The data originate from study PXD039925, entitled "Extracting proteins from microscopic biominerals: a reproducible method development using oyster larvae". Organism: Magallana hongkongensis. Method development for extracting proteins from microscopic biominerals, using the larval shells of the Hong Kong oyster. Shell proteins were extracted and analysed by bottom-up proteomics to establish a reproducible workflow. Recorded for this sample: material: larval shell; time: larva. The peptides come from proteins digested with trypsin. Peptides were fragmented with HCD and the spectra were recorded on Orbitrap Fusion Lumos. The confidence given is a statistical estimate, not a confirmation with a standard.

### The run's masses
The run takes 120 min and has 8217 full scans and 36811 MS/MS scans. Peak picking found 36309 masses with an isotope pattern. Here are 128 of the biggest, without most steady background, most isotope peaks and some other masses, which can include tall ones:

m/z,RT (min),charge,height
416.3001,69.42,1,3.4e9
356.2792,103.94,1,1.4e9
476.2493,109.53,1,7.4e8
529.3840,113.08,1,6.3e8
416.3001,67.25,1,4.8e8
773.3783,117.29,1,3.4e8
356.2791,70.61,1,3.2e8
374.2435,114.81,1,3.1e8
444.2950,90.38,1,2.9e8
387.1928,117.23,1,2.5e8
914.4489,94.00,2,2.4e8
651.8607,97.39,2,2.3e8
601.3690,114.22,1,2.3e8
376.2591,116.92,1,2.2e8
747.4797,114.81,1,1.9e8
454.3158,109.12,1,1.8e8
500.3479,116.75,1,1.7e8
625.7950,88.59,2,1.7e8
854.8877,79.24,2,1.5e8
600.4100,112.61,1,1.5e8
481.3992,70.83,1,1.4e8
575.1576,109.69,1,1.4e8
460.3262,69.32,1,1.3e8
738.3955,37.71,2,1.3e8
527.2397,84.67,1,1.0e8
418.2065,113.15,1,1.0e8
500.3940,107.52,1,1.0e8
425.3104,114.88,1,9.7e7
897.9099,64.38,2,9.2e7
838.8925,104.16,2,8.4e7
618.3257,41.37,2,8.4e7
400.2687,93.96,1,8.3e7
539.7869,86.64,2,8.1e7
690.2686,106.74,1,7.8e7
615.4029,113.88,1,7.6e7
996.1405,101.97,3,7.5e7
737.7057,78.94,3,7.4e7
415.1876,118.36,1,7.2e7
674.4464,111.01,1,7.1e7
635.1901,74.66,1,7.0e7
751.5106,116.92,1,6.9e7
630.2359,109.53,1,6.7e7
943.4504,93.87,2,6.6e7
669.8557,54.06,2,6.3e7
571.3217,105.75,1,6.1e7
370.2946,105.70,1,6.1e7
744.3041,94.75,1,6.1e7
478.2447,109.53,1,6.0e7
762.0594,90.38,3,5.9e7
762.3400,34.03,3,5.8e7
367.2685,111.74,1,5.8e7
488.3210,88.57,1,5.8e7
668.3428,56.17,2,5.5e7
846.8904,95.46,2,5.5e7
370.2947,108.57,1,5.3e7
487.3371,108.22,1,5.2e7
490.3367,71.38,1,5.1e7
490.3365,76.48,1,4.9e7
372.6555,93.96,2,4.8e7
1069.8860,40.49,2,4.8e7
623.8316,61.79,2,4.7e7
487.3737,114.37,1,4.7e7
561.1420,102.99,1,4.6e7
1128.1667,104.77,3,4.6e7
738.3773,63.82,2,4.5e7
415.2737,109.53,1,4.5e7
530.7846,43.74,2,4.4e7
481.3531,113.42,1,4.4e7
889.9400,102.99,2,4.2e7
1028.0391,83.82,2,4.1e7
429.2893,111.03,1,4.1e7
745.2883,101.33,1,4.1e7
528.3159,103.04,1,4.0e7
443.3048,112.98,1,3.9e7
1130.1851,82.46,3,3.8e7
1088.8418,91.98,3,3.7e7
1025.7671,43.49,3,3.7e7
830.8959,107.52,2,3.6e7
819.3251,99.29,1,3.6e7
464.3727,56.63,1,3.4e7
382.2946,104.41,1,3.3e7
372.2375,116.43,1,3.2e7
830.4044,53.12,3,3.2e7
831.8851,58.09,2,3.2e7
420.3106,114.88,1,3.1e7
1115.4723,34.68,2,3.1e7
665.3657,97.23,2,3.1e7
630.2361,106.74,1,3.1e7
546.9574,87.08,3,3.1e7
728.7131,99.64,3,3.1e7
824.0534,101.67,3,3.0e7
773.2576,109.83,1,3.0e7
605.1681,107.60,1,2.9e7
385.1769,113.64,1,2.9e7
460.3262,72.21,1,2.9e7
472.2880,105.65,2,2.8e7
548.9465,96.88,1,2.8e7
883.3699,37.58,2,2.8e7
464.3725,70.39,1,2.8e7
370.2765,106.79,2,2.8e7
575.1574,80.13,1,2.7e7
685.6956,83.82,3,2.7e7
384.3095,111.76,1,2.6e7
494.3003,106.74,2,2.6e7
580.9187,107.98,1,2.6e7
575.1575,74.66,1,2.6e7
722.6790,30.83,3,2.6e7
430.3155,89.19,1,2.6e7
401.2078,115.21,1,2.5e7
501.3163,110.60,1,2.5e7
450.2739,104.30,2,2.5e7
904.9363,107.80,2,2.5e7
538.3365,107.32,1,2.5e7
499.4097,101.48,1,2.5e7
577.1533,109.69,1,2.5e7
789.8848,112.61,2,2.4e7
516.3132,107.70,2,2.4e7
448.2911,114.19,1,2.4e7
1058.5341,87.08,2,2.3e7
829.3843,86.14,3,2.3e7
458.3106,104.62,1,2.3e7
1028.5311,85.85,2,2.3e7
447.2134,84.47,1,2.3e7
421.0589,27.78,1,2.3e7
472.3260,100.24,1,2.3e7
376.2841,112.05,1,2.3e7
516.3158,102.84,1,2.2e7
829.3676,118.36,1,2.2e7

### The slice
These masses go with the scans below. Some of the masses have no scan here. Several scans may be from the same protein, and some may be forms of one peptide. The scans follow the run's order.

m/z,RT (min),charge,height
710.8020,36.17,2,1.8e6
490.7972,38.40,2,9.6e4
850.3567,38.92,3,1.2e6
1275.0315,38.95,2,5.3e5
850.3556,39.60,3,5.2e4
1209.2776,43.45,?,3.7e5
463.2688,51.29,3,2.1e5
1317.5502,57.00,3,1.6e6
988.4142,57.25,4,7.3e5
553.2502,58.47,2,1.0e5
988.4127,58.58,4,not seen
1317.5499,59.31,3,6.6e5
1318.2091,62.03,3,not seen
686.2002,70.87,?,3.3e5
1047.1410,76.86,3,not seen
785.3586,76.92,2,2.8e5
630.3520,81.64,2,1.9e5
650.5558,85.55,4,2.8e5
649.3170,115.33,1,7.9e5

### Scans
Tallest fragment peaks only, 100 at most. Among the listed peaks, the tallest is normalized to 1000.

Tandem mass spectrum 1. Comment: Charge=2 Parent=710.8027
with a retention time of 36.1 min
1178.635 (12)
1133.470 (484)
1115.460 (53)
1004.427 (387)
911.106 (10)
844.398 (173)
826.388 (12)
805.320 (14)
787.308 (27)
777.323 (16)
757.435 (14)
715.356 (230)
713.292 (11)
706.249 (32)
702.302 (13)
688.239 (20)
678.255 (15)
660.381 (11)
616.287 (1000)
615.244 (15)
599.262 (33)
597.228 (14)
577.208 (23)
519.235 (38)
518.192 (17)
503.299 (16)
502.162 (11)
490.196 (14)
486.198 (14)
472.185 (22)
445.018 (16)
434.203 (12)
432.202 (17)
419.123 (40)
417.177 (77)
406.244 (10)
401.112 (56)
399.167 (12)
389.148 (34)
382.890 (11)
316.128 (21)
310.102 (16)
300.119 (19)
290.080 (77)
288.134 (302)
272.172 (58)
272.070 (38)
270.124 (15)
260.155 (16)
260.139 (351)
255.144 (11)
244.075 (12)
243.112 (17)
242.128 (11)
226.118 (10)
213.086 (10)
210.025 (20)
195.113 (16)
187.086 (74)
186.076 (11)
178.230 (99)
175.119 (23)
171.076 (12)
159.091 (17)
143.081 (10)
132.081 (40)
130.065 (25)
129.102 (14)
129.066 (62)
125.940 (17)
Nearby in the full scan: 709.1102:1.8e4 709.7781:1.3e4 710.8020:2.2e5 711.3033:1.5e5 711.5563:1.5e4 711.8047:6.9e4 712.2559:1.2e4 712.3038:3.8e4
Suggested sequence: TWEC[+57.0215]EVPSC[+57.0215]PR
Probability correct: 99%
Source protein: VWFC domain-containing protein (CGI_10021252, K1S0G9, Magallana gigas)
Assigned peaks:
  159.091 immonium W
  175.119 y1
  255.144 y2-NH3
  260.139 a2
  270.124 b2-H2O
  272.070 internal EC[+57.0215]-H2O
  272.172 y2
  288.134 b2
  290.080 internal EC[+57.0215]
  316.128 internal WE
  389.148 internal C[+57.0215]EV
  399.167 b3-H2O
  401.112 internal EC[+57.0215]E-H2O
  417.177 b3
  419.123 internal EC[+57.0215]E
  432.202 y3
  486.198 internal C[+57.0215]EVP
  518.192 internal EC[+57.0215]EV
  519.235 y4
  577.208 b4
  599.262 y5-NH3
  616.287 y5
  678.255 a5
  688.239 b5-H2O
  706.249 b5
  715.356 y6
  777.323 a6
  787.308 b6-H2O
  805.320 b6
  826.388 y7-H2O
  844.398 y7
  1004.427 y8
  1115.460 y9-H2O
  1133.470 y9

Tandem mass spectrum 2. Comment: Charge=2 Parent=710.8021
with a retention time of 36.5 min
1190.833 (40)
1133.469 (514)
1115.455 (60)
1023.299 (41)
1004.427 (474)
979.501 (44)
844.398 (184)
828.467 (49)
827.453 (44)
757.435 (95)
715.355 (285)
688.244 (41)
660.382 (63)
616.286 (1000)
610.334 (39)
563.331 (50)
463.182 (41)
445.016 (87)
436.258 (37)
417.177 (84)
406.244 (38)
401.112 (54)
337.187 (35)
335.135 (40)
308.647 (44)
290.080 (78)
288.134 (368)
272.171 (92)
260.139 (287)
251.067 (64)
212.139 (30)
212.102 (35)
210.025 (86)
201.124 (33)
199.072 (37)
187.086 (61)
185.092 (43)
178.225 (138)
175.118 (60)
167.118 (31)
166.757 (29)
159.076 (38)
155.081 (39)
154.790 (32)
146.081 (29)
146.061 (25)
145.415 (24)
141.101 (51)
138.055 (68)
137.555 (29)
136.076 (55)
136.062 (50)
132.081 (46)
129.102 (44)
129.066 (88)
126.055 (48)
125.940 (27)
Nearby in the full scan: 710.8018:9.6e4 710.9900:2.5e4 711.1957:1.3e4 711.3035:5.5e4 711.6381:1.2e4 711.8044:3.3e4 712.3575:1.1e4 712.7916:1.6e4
Same precursor as scan 1 and at about the same time. Shared peaks include scan 1's b3, y1, y2, y5, y6, y7, y8 and y9.
Suggested sequence: TWEC[+57.0215]EVPSC[+57.0215]PR
Probability correct: 99%
Source protein: VWFC domain-containing protein (CGI_10021252, K1S0G9, Magallana gigas)
Assigned peaks:
  175.118 y1
  185.092 internal PS
  260.139 a2
  272.171 y2
  288.134 b2
  290.080 internal EC[+57.0215]
  308.647 y5++
  417.177 b3
  616.286 y5
  688.244 b5-H2O
  715.355 y6
  844.398 y7
  1004.427 y8
  1115.455 y9-H2O
  1133.469 y9

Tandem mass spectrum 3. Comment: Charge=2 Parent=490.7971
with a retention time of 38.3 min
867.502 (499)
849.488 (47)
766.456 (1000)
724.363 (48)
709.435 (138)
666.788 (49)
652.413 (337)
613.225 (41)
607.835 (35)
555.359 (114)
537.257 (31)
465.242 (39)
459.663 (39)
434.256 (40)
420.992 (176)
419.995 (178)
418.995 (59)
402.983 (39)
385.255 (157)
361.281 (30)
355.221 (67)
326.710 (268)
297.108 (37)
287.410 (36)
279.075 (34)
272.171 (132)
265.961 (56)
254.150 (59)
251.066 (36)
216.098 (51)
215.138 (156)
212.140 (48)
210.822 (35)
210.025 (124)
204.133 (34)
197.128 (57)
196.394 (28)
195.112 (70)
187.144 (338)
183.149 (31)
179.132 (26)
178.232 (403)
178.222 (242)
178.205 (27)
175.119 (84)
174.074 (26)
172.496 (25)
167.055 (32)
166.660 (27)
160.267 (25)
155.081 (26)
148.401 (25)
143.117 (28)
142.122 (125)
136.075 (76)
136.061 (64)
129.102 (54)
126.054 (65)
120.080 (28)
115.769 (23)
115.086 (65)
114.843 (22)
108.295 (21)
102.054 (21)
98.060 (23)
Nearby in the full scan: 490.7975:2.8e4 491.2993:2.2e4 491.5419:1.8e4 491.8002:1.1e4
Suggested sequence: ITGGPGLLPR
Probability correct: 99%
Source protein: Uncharacterized protein (CGI_10012511, K1PVT5, Magallana gigas)
Assigned peaks:
  155.081 internal GP
  175.119 y1
  187.144 a2
  197.128 b2-H2O
  215.138 b2
  216.098 internal TGG
  254.150 b3-H2O
  272.171 y2
  326.710 y6++
  355.221 y7++
  385.255 y3
  434.256 y9++
  465.242 b6-H2O
  555.359 y5
  652.413 y6
  766.456 y8
  849.488 y9-H2O
  867.502 y9

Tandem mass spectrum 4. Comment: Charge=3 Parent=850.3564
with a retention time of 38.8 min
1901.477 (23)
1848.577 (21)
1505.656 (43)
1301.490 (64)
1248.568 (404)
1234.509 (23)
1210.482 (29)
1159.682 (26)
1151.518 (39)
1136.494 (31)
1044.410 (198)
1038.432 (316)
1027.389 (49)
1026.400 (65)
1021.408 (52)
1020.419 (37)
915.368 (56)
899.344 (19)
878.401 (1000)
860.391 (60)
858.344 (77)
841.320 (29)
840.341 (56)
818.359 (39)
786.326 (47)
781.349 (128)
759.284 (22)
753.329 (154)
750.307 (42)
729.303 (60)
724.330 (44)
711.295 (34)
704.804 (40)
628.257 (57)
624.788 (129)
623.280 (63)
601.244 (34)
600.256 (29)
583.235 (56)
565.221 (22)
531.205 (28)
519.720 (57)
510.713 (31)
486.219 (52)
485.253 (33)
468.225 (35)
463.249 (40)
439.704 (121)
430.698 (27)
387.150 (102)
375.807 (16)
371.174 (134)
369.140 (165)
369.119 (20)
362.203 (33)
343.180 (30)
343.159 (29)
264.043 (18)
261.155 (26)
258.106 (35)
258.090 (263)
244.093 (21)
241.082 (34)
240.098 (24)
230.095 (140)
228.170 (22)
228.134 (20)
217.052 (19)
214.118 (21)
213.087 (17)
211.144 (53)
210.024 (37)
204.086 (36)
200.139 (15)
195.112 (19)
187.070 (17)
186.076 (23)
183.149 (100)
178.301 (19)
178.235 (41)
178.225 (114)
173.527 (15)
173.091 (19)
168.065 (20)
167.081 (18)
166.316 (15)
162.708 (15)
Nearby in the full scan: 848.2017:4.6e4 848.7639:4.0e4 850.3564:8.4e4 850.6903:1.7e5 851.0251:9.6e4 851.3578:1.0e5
Suggested sequence: EEQVDQEGEPC[+57.0215]PLC[+57.0215]PGTC[+57.0215]TTGGK
Probability correct: 99%
Source protein: VWFC domain-containing protein (CGI_10021252, K1S0G9, Magallana gigas)
Assigned peaks:
  173.091 y4-NH3++
  183.149 internal PL-CO
  187.070 internal EG
  200.139 internal QV-CO
  211.144 internal PL
  228.134 internal QV
  230.095 internal PC[+57.0215]-CO
  240.098 internal EQ-H2O
  241.082 b2-H2O
  244.093 internal DQ
  258.090 internal PC[+57.0215]
  258.106 internal EQ
  261.155 y3
  343.159 internal QVD
  362.203 y4
  369.140 b3-H2O
  371.174 internal C[+57.0215]PL
  387.150 b3
  430.698 y9-H2O++
  439.704 y9++
  463.249 y5
  468.225 internal PC[+57.0215]PL
  486.219 b4
  510.713 y10-H2O++
  519.720 y10++
  531.205 internal C[+57.0215]PLC[+57.0215]
  583.235 b5-H2O
  601.244 b5
  623.280 y6
  624.788 y12++
  628.257 internal PC[+57.0215]PLC[+57.0215]
  704.804 y13++
  711.295 b6-H2O
  724.330 y7
  729.303 b6
  753.329 y14++
  781.349 y8
  840.341 b7-H2O
  841.320 b7-NH3
  858.344 b7
  860.391 y9-H2O
  878.401 y9
  915.368 b8
  1020.419 y10-H2O
  1021.408 y10-NH3
  1026.400 b9-H2O
  1027.389 b9-NH3
  1038.432 y10
  1044.410 b9
  1151.518 y11
  1248.568 y12
  1301.490 b11
  1505.656 y14

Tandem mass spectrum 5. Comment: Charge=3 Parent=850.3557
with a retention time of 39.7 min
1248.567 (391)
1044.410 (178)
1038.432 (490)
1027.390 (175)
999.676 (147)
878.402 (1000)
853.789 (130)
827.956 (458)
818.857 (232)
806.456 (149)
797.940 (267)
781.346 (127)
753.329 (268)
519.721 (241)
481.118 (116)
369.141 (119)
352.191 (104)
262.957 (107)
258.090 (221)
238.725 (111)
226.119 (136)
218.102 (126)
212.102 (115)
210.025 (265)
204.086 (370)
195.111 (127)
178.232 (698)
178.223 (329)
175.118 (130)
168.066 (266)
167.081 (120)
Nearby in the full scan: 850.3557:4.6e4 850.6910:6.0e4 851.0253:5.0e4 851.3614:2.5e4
The same precursor as scan 4. The peaks in common include that scan's b9, y8, y9, y10, y10++, y12 and y14++.
Suggested sequence: EEQVDQEGEPC[+57.0215]PLC[+57.0215]PGTC[+57.0215]TTGGK
Probability correct: 60%
Other candidates: other, probability 40%
Source protein: VWFC domain-containing protein (CGI_10021252, K1S0G9, Magallana gigas), if the peptide is right
Assigned peaks:
  369.141 b3-H2O
  519.721 y10++
  753.329 y14++
  781.346 y8
  878.402 y9
  1027.390 b9-NH3
  1038.432 y10
  1044.410 b9
  1248.567 y12

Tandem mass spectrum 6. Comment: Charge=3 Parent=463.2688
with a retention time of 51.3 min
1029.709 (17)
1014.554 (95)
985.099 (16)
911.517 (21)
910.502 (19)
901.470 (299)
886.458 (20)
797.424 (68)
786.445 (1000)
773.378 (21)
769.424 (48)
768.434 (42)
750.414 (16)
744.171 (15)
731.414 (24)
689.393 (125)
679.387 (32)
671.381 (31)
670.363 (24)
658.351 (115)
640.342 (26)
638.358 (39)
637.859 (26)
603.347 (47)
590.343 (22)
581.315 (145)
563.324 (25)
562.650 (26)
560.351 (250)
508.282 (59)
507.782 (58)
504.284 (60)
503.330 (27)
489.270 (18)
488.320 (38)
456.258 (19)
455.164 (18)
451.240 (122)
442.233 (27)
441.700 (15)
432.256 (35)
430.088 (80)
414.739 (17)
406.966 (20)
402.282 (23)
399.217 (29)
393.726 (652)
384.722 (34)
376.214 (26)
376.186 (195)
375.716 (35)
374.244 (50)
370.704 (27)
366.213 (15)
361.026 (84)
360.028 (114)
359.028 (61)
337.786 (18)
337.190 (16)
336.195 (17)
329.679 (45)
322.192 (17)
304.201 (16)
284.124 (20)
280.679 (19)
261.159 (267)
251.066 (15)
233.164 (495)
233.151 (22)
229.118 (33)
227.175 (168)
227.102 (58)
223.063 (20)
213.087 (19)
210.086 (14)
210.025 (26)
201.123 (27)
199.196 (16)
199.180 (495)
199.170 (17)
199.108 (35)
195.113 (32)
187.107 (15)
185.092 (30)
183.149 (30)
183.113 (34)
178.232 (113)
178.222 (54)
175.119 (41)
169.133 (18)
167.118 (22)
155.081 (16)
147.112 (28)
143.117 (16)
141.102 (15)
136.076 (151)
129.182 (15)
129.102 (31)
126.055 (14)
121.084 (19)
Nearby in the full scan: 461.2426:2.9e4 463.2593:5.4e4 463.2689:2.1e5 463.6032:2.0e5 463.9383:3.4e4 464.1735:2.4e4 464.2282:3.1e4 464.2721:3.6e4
Suggested sequence: ILFLDPEGTVRK
Probability correct: 99%
Source protein: Thioredoxin domain-containing protein 12 (A0A8W8MRQ9, Magallana gigas)
Assigned peaks:
  129.102 y1-H2O
  147.112 y1
  183.113 internal TV-H2O
  185.092 internal DP-CO
  199.108 internal PE-CO
  199.180 a2
  201.123 internal TV
  213.087 internal DP
  227.102 internal PE
  227.175 b2
  229.118 internal LD
  233.164 internal LF-CO
  261.159 internal LF
  280.679 y5++
  284.124 internal PEG
  336.195 y6-H2O++
  374.244 b3
  376.186 internal FLD
  384.722 y7-H2O++
  393.726 y7++
  402.282 y3
  442.233 y8-H2O++
  451.240 y8++
  489.270 internal LFLD
  503.330 y4
  507.782 y9++
  508.282 y9++ 13C
  560.351 y5
  581.315 y10++
  637.859 y11++
  638.358 y11++ 13C
  640.342 internal PEGTVR
  671.381 y6-H2O
  689.393 y6
  768.434 y7-H2O
  769.424 y7-NH3
  786.445 y7
  901.470 y8
  1014.554 y9

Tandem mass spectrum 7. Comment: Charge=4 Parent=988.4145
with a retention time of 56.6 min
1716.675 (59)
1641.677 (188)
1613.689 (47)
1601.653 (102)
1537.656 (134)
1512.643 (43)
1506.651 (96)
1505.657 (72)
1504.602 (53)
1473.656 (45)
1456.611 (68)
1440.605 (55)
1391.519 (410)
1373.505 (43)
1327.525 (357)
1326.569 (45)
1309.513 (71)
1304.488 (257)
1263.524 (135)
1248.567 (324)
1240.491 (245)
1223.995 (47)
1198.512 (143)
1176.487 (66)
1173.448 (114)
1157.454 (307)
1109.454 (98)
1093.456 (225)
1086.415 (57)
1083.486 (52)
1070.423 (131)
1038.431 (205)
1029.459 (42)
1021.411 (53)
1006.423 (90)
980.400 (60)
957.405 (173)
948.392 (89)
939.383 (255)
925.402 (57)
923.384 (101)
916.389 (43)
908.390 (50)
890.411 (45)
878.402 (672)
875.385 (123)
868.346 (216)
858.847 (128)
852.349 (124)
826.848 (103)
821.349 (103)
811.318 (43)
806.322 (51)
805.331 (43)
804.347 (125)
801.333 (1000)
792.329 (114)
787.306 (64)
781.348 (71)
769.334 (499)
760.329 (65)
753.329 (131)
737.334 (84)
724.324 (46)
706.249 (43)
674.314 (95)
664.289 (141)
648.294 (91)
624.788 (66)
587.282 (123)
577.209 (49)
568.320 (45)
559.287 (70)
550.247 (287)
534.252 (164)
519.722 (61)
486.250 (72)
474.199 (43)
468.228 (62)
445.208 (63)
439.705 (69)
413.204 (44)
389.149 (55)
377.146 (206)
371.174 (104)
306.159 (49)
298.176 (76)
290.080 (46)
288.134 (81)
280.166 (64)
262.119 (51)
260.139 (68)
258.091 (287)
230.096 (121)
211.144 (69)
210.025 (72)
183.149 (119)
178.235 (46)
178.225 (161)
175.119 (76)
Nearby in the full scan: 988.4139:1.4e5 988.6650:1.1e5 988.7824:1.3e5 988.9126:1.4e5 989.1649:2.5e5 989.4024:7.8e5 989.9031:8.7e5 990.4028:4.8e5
Relative to scan 4, this peptide measures about 1401.58 Da heavier. The peaks in common include scan 4's y9, y9++, y10, y10++, y12, y12++, y14 and y14++.
Suggested sequence: TWEC[+57.0215]EVPSC[+57.0215]PREEQVDQEGEPC[+57.0215]PLC[+57.0215]PGTC[+57.0215]TTGGK
Probability correct: 90%
Source protein: VWFC domain-containing protein (CGI_10021252, K1S0G9, Magallana gigas)
Assigned peaks:
  260.139 a2
  288.134 b2
  439.705 y9++
  519.722 y10++
  577.209 b4
  624.788 y12++
  706.249 b5
  724.324 y7
  753.329 y14++
  781.348 y8
  787.306 b6-H2O
  878.402 y9
  1021.411 y10-NH3
  1038.431 y10
  1248.567 y12
  1505.657 y14
  1506.651 y14 13C

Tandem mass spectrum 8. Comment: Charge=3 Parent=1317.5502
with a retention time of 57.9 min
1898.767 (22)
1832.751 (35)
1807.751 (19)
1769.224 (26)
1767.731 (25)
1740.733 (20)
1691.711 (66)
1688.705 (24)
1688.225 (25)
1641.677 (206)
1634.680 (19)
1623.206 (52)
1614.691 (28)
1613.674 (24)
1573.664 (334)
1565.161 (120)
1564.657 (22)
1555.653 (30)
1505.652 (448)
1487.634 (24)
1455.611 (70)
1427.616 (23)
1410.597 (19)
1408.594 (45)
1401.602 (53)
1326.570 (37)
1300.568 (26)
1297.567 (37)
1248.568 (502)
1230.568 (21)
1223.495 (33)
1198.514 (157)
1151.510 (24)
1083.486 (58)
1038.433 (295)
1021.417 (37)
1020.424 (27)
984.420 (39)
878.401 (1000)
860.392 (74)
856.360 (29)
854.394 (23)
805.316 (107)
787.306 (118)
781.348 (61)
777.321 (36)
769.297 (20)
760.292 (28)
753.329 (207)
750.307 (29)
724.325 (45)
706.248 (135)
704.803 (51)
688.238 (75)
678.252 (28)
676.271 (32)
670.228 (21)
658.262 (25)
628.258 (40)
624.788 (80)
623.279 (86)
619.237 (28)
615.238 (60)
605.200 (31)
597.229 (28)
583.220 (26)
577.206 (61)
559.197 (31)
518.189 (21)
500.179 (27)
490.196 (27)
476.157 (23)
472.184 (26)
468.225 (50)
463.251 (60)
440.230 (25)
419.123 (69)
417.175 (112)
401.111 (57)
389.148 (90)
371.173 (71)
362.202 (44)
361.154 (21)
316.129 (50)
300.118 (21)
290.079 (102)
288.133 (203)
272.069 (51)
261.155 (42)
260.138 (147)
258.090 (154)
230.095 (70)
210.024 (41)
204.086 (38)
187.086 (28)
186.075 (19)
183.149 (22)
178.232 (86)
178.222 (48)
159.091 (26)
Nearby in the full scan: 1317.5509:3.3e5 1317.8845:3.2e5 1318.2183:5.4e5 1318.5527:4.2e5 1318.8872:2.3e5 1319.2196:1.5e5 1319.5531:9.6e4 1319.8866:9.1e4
Same neutral mass as scan 7, in a different charge state. The peaks in common include scan 7's y7, y8, y9, y10, y12, y12++, y14 and y14++.
Suggested sequence: TWEC[+57.0215]EVPSC[+57.0215]PREEQVDQEGEPC[+57.0215]PLC[+57.0215]PGTC[+57.0215]TTGGK
Probability correct: 99%
Source protein: VWFC domain-containing protein (CGI_10021252, K1S0G9, Magallana gigas)
Assigned peaks:
  159.091 immonium W
  230.095 internal C[+57.0215]P-CO
  258.090 internal C[+57.0215]P
  260.138 a2
  261.155 y3
  272.069 internal EC[+57.0215]-H2O
  288.133 b2
  290.079 internal EC[+57.0215]
  316.129 internal WE
  362.202 y4
  371.173 internal C[+57.0215]PL
  389.148 internal C[+57.0215]EV
  401.111 internal EC[+57.0215]E-H2O
  417.175 b3
  419.123 internal EC[+57.0215]E
  463.251 y5
  468.225 internal PC[+57.0215]PL
  476.157 internal WEC[+57.0215]
  518.189 internal EC[+57.0215]EV
  559.197 b4-H2O
  577.206 b4
  605.200 internal WEC[+57.0215]E
  623.279 y6
  624.788 y12++
  628.258 internal PC[+57.0215]PLC[+57.0215]
  678.252 a5
  688.238 b5-H2O
  704.803 y13++
  706.248 b5
  724.325 y7
  753.329 y14++
  777.321 a6
  781.348 y8
  787.306 b6-H2O
  805.316 b6
  860.392 y9-H2O
  878.401 y9
  1020.424 y10-H2O
  1038.433 y10
  1151.510 y11
  1223.495 b20++
  1248.568 y12
  1401.602 y25++
  1408.594 y13
  1487.634 y14-H2O
  1505.652 y14
  1564.657 y28-H2O++
  1565.161 y28-NH3++
  1573.664 y28++
  1614.691 y29-NH3++
  1623.206 y29++
  1634.680 y15
  1691.711 y16
  1767.731 y31++

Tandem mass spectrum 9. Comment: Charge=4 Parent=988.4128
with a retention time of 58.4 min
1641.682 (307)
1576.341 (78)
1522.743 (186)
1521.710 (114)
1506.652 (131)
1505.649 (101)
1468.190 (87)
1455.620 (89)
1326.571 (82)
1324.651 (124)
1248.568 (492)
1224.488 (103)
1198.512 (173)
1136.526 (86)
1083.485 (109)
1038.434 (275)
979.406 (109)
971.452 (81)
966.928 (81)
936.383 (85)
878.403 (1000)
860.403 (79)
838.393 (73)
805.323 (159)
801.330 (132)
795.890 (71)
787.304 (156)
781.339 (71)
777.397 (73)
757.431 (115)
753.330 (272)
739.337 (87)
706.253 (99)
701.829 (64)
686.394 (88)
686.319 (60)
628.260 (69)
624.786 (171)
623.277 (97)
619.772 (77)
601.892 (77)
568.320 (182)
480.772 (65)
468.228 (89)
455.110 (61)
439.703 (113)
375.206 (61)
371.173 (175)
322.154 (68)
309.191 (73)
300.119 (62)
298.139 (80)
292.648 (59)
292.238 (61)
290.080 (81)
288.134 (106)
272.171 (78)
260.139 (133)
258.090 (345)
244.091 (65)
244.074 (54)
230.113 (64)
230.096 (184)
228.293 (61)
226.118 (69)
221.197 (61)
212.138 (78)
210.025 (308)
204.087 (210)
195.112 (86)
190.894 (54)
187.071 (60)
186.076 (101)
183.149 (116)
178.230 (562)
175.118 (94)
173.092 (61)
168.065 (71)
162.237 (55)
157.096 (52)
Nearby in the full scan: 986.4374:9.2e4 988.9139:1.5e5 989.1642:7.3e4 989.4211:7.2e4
Same neutral mass as scan 8, in a different charge state. Shared peaks include that scan's y6, y8, y9, y10, y12, y12++, y14 and y14++.
Suggested sequence: TWEC[+57.0215]EVPSC[+57.0215]PREEQVDQEGEPC[+57.0215]PLC[+57.0215]PGTC[+57.0215]TTGGK
Probability correct: 90%
Source protein: VWFC domain-containing protein (CGI_10021252, K1S0G9, Magallana gigas)
Assigned peaks:
  173.092 y4-NH3++
  260.139 a2
  288.134 b2
  371.173 internal C[+57.0215]PL
  439.703 y9++
  468.228 internal PC[+57.0215]PL
  623.277 y6
  624.786 y12++
  628.260 internal PC[+57.0215]PLC[+57.0215]
  706.253 b5
  753.330 y14++
  781.339 y8
  787.304 b6-H2O
  805.323 b6
  860.403 y9-H2O
  878.403 y9
  1038.434 y10
  1248.568 y12
  1505.649 y14
  1506.652 y14 13C

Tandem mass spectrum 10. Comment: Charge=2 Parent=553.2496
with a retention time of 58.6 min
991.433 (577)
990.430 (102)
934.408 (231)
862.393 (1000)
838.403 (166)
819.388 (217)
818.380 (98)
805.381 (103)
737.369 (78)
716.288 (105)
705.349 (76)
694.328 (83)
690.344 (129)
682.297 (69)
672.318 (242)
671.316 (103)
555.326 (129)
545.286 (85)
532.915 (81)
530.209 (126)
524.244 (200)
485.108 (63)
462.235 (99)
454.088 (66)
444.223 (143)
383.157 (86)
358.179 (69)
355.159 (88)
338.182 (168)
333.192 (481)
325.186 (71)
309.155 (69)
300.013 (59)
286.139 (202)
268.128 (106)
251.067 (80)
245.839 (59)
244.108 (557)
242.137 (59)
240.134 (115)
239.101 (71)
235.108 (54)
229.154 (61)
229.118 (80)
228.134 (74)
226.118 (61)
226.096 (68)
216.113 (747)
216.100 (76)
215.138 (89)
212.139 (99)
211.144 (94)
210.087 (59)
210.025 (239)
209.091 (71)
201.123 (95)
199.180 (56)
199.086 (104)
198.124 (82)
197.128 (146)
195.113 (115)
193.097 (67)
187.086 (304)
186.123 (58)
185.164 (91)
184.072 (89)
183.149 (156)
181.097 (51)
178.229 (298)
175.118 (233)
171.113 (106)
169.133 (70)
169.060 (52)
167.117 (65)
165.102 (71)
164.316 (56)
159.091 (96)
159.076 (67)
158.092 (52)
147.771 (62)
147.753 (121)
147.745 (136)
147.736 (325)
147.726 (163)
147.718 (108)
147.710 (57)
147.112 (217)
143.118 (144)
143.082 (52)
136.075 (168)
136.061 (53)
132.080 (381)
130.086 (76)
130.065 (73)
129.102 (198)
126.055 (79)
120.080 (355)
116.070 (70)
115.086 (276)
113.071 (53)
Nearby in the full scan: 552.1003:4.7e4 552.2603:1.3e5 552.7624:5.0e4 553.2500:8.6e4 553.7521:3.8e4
Suggested sequence: GWGDDIEWK
Probability correct: 95%
Source protein: Thioredoxin domain-containing protein 12 (A0A8W8MRQ9, Magallana gigas)
Assigned peaks:
  129.102 y1-H2O
  130.086 y1-NH3
  147.112 y1
  159.091 immonium W
  216.113 a2
  226.096 b2-H2O
  244.108 b2
  333.192 y2
  444.223 y3-H2O
  462.235 y3
  690.344 y5
  862.393 y7

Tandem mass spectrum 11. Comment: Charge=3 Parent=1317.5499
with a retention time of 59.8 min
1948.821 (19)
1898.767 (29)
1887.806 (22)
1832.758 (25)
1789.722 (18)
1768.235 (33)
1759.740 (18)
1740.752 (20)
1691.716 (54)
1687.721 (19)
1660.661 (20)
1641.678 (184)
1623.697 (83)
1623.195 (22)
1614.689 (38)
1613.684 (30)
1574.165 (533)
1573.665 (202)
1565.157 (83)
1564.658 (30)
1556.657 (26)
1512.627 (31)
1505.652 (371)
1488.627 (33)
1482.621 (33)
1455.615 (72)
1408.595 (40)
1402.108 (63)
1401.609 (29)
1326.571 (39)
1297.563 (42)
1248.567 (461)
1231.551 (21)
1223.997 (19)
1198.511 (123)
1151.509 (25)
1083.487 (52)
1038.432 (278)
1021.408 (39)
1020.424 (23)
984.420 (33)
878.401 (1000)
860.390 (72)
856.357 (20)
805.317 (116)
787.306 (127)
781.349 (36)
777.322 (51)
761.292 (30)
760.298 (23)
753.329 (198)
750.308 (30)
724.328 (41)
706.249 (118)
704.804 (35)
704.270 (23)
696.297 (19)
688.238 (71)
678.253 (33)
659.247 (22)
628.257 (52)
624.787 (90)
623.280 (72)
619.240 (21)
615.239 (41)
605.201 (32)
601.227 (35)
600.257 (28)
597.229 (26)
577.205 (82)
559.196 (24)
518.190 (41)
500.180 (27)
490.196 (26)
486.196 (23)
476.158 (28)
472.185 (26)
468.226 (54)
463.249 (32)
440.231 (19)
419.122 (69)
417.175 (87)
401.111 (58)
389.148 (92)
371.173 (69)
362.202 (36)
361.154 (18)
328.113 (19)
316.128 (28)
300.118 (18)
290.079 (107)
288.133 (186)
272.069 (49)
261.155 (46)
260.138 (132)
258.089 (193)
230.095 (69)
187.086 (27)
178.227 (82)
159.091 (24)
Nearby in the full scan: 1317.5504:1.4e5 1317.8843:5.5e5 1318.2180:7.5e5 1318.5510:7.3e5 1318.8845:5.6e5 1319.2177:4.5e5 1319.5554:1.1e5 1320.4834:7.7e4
Same precursor as scan 8, but 2 min later. The peaks in common include scan 8's y13, y13++, y14, y14++, y16, y25++, y28++ and y29++.
Suggested sequence: TWEC[+57.0215]EVPSC[+57.0215]PREEQVDQEGEPC[+57.0215]PLC[+57.0215]PGTC[+57.0215]TTGGK
Probability correct: 99%
Source protein: VWFC domain-containing protein (CGI_10021252, K1S0G9, Magallana gigas)
Assigned peaks:
  159.091 immonium W
  230.095 internal C[+57.0215]P-CO
  258.089 internal C[+57.0215]P
  260.138 a2
  261.155 y3
  272.069 internal EC[+57.0215]-H2O
  288.133 b2
  290.079 internal EC[+57.0215]
  316.128 internal WE
  362.202 y4
  371.173 internal C[+57.0215]PL
  389.148 internal C[+57.0215]EV
  401.111 internal EC[+57.0215]E-H2O
  417.175 b3
  419.122 internal EC[+57.0215]E
  463.249 y5
  468.226 internal PC[+57.0215]PL
  476.158 internal WEC[+57.0215]
  518.190 internal EC[+57.0215]EV
  559.196 b4-H2O
  577.205 b4
  605.201 internal WEC[+57.0215]E
  623.280 y6
  624.787 y12++
  628.257 internal PC[+57.0215]PLC[+57.0215]
  678.253 a5
  688.238 b5-H2O
  704.804 y13++
  706.249 b5
  724.328 y7
  753.329 y14++
  777.322 a6
  781.349 y8
  787.306 b6-H2O
  805.317 b6
  860.390 y9-H2O
  878.401 y9
  1020.424 y10-H2O
  1021.408 y10-NH3
  1038.432 y10
  1151.509 y11
  1231.551 y12-NH3
  1248.567 y12
  1401.609 y25++
  1402.108 y25++ 13C
  1408.595 y13
  1488.627 y14-NH3
  1505.652 y14
  1564.658 y28-H2O++
  1565.157 y28-NH3++
  1573.665 y28++
  1574.165 y28++ 13C
  1614.689 y29-NH3++
  1623.195 y29++
  1660.661 b13
  1687.721 y30++
  1691.716 y16
  1887.806 b15
  1948.821 y18

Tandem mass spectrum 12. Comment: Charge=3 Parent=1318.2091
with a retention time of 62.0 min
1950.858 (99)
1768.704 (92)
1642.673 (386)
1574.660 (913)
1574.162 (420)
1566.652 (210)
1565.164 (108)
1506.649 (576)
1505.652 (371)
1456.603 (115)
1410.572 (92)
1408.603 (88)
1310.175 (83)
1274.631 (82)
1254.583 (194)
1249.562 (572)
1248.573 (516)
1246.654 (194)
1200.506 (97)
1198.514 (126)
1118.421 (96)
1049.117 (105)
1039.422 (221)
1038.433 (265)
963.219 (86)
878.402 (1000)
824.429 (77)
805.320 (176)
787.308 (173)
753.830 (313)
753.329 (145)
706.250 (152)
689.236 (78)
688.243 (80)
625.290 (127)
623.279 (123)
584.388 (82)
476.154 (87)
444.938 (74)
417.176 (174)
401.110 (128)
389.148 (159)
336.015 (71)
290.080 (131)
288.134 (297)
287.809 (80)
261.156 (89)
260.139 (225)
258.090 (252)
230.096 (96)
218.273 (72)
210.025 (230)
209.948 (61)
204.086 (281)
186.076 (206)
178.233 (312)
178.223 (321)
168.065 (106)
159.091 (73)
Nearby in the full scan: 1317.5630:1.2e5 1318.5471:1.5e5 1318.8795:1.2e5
Suggested sequence: TWEC[+57.0215]EVPSC[+57.0215]PREEQVDQ[+0.9840]EGEPC[+57.0215]PLC[+57.0215]PGTC[+57.0215]TTGGK via the M+1 peak
Probability correct: 45%
Other candidates: TWEC[+57.0215]EVPSC[+57.0215]PREEQ[+0.9840]VDQEGEPC[+57.0215]PLC[+57.0215]PGTC[+57.0215]TTGGK via the M+1 peak, probability 40%; other, probability 15%
Source protein: VWFC domain-containing protein (CGI_10021252, K1S0G9, Magallana gigas)
Assigned peaks (top candidate):
  159.091 immonium W
  260.139 a2
  261.156 y3
  288.134 b2
  389.148 internal C[+57.0215]EV
  417.176 b3
  623.279 y6
  688.243 b5-H2O
  706.250 b5
  753.329 y14++
  753.830 y14++ 13C
  787.308 b6-H2O
  805.320 b6
  878.402 y9
  1038.433 y10
  1248.573 y12
  1408.603 y13
  1505.652 y14
  1506.649 y14 13C
  1565.164 y28-H2O++
  1574.162 y28++
  1574.660 y28++ 13C
  1642.673 b13-H2O

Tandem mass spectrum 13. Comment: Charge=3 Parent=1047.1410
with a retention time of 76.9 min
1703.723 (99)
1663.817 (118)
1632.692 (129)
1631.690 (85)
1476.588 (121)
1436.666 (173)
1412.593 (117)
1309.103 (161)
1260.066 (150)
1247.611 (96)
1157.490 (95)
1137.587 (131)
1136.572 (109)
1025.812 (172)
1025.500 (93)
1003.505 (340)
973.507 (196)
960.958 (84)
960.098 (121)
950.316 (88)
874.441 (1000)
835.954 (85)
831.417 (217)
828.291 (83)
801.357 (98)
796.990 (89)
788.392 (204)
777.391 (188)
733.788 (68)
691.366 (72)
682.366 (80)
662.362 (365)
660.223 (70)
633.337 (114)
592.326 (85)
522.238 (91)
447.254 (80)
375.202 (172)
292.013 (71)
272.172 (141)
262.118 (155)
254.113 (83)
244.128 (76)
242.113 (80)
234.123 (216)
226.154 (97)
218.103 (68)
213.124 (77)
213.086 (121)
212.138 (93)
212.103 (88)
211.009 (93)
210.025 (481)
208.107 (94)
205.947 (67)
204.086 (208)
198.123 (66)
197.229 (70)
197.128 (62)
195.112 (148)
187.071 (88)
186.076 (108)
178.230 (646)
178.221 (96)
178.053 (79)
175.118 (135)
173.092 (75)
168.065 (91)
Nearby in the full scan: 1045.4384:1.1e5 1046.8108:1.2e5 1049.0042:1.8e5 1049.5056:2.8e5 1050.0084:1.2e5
Suggested sequence: NFIM[+15.9949]VHTEDDEEPKGDQYVPDGGYIPR via the M+2 peak
Probability correct: 90%
Source protein: Thioredoxin domain-containing protein 12 (A0A8W8MRQ9, Magallana gigas)
Assigned peaks:
  175.118 y1
  234.123 a2
  262.118 b2
  272.172 y2
  375.202 b3
  522.238 b4
  662.362 y6
  777.391 y7
  831.417 y15++
  874.441 y8
  973.507 y9
  1136.572 y10
  1247.611 y11-NH3
  1412.593 b12-CH4SO
  1436.666 y13
  1476.588 b12

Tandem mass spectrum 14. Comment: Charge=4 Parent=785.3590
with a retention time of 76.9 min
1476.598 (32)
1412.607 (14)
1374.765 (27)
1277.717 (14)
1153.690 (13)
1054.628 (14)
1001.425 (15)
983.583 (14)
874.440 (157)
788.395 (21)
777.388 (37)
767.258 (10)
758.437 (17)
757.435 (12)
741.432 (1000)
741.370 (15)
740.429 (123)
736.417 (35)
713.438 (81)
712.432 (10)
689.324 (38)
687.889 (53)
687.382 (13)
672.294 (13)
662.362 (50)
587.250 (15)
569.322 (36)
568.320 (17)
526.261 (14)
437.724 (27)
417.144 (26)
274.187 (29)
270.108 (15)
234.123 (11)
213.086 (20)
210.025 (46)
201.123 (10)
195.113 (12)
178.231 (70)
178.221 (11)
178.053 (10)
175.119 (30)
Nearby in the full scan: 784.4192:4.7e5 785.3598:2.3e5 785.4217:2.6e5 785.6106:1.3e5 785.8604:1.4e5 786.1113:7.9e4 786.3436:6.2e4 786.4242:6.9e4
Suggested sequence: NFIM[+15.9949]VHTEDDEEPKGDQYVPDGGYIPR via the M+1 peak
Probability correct: 60%
Other candidates: other, probability 40%
Source protein: Thioredoxin domain-containing protein 12 (A0A8W8MRQ9, Magallana gigas), if the peptide is right
Assigned peaks:
  175.119 y1
  234.123 a2
  437.724 y8++
  662.362 y6
  777.388 y7
  874.440 y8
  1001.425 b17++
  1476.598 b12

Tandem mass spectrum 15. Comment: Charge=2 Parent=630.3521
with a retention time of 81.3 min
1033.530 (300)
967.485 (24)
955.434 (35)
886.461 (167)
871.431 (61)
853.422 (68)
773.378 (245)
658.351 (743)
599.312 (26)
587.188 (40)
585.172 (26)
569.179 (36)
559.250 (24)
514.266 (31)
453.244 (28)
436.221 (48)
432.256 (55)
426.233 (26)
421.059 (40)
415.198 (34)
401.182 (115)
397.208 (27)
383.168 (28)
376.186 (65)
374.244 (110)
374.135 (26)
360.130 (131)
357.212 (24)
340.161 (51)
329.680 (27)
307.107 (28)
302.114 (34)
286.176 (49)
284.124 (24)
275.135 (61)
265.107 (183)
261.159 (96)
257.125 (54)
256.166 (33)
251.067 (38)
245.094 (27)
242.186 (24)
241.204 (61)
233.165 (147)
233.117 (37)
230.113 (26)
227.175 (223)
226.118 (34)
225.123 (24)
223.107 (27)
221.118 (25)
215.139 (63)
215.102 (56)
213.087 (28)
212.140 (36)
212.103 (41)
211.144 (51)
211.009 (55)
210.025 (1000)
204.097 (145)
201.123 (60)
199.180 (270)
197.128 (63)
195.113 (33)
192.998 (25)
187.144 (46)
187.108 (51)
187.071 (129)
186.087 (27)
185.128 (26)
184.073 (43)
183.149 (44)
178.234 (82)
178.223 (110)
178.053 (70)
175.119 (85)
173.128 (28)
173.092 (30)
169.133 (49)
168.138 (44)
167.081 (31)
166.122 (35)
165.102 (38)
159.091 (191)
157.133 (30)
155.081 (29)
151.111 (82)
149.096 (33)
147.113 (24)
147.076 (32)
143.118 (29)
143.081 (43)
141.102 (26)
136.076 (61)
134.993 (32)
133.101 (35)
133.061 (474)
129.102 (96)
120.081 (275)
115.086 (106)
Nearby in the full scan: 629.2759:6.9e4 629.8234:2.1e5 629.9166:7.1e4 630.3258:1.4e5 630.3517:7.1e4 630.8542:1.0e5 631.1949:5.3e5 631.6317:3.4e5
Against scan 6, this peptide measures about 128.09 Da lighter. The peaks in common include that scan's b2 and b3. Moved by the same mass, divided by the ion's charge: that scan's y5 to 432.256 (y4 here), y7 to 658.351 (y6 here), y7++ to 329.680 (y6++ here), y8 to 773.378 (y7 here), y9 to 886.461 (y8 here).
Suggested sequence: ILFLDPEGTVR
Probability correct: 99%
Source protein: Thioredoxin domain-containing protein 12 (A0A8W8MRQ9, Magallana gigas)
Assigned peaks:
  120.081 immonium F
  175.119 y1
  199.180 a2
  227.175 b2
  284.124 internal PEG
  329.680 y6++
  374.244 b3
  376.186 internal FLD
  432.256 y4
  658.351 y6
  773.378 y7
  886.461 y8
  1033.530 y9

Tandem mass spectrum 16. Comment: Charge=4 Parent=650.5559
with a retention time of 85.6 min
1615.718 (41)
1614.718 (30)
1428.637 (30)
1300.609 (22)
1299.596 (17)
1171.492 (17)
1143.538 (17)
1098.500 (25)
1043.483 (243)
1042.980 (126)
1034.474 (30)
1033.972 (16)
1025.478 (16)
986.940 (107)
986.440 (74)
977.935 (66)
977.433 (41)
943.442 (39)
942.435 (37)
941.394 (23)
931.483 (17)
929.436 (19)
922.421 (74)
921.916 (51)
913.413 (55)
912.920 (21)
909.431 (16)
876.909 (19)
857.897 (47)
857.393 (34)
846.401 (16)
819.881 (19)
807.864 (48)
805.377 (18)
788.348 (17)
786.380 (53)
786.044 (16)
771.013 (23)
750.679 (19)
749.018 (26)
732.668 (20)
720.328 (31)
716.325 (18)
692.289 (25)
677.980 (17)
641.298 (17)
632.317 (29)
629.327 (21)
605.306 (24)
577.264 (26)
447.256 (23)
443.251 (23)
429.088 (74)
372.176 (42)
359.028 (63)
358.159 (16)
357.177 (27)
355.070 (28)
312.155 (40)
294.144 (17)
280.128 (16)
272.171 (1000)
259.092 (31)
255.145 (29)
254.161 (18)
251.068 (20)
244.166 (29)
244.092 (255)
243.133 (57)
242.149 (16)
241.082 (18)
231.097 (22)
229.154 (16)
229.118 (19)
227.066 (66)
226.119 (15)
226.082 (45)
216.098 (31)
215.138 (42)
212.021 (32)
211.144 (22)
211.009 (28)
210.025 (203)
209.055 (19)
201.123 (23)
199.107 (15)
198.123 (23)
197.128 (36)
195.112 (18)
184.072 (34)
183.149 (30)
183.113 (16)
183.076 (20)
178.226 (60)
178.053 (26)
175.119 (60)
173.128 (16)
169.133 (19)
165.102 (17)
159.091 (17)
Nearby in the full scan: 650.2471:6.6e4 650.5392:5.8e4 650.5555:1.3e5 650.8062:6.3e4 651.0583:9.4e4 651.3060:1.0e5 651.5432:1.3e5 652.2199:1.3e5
Suggested sequence: DQLEEVWEKNDHLDKDAFDPR
Probability correct: 90%
Source protein: a variant or close relative of EF-hand domain-containing protein (A0A8W8N8A7, Magallana gigas)
Assigned peaks:
  159.091 immonium W
  175.119 y1
  216.098 a2
  226.082 b2-H2O
  227.066 b2-NH3
  244.092 b2
  254.161 y2-H2O
  255.145 y2-NH3
  272.171 y2
  357.177 b3
  358.159 internal EEV
  372.176 internal LEE
  605.306 y5
  720.328 y6
  786.044 y19+++
  943.442 y15++
  1098.500 b18-NH3++

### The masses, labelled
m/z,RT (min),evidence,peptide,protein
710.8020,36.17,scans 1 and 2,TWEC[+57.0215]EVPSC[+57.0215]PR,VWFC domain-containing protein (K1S0G9)
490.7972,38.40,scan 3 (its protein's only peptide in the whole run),ITGGPGLLPR,Uncharacterized protein (K1PVT5) (rests on one peptide)
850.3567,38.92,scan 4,EEQVDQEGEPC[+57.0215]PLC[+57.0215]PGTC[+57.0215]TTGGK,VWFC domain-containing protein (K1S0G9)
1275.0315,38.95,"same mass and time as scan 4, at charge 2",EEQVDQEGEPC[+57.0215]PLC[+57.0215]PGTC[+57.0215]TTGGK,VWFC domain-containing protein (K1S0G9)
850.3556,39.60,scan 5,EEQVDQEGEPC[+57.0215]PLC[+57.0215]PGTC[+57.0215]TTGGK (uncertain),"VWFC domain-containing protein (K1S0G9), if the peptide is right"
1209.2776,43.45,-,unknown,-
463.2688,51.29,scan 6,ILFLDPEGTVRK,Thioredoxin domain-containing protein 12 (A0A8W8MRQ9)
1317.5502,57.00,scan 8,TWEC[+57.0215]EVPSC[+57.0215]PREEQVDQEGEPC[+57.0215]PLC[+57.0215]PGTC[+57.0215]TTGGK,VWFC domain-containing protein (K1S0G9)
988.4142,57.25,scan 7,TWEC[+57.0215]EVPSC[+57.0215]PREEQVDQEGEPC[+57.0215]PLC[+57.0215]PGTC[+57.0215]TTGGK,VWFC domain-containing protein (K1S0G9)
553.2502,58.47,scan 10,GWGDDIEWK,Thioredoxin domain-containing protein 12 (A0A8W8MRQ9)
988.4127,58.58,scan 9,TWEC[+57.0215]EVPSC[+57.0215]PREEQVDQEGEPC[+57.0215]PLC[+57.0215]PGTC[+57.0215]TTGGK,VWFC domain-containing protein (K1S0G9)
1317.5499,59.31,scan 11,TWEC[+57.0215]EVPSC[+57.0215]PREEQVDQEGEPC[+57.0215]PLC[+57.0215]PGTC[+57.0215]TTGGK,VWFC domain-containing protein (K1S0G9)
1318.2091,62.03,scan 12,TWEC[+57.0215]EVPSC[+57.0215]PREEQVDQ[+0.9840]EGEPC[+57.0215]PLC[+57.0215]PGTC[+57.0215]TTGGK via the M+1 peak (uncertain),VWFC domain-containing protein (K1S0G9)
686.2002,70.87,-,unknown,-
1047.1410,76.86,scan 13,NFIM[+15.9949]VHTEDDEEPKGDQYVPDGGYIPR via the M+2 peak,Thioredoxin domain-containing protein 12 (A0A8W8MRQ9)
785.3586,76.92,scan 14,NFIM[+15.9949]VHTEDDEEPKGDQYVPDGGYIPR via the M+1 peak (uncertain),"Thioredoxin domain-containing protein 12 (A0A8W8MRQ9), if the peptide is right"
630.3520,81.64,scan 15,ILFLDPEGTVR,Thioredoxin domain-containing protein 12 (A0A8W8MRQ9)
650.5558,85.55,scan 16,DQLEEVWEKNDHLDKDAFDPR,a variant or close relative of EF-hand domain-containing protein (A0A8W8N8A7)
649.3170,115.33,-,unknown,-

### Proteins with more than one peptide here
- Scans 1, 2, 4, 7, 8, 9, 11 and 12: 3 peptides of VWFC domain-containing protein (CGI_10021252, K1S0G9, Magallana gigas). These scans cover residues 179-212 of its 257 residues. Scan 5 may belong here too.
- Scans 6, 10, 13 and 15: 4 peptides of Thioredoxin domain-containing protein 12 (A0A8W8MRQ9, Magallana gigas). These scans cover residues 27-35 and 82-120 of its 168 residues. Scan 14 may belong here too.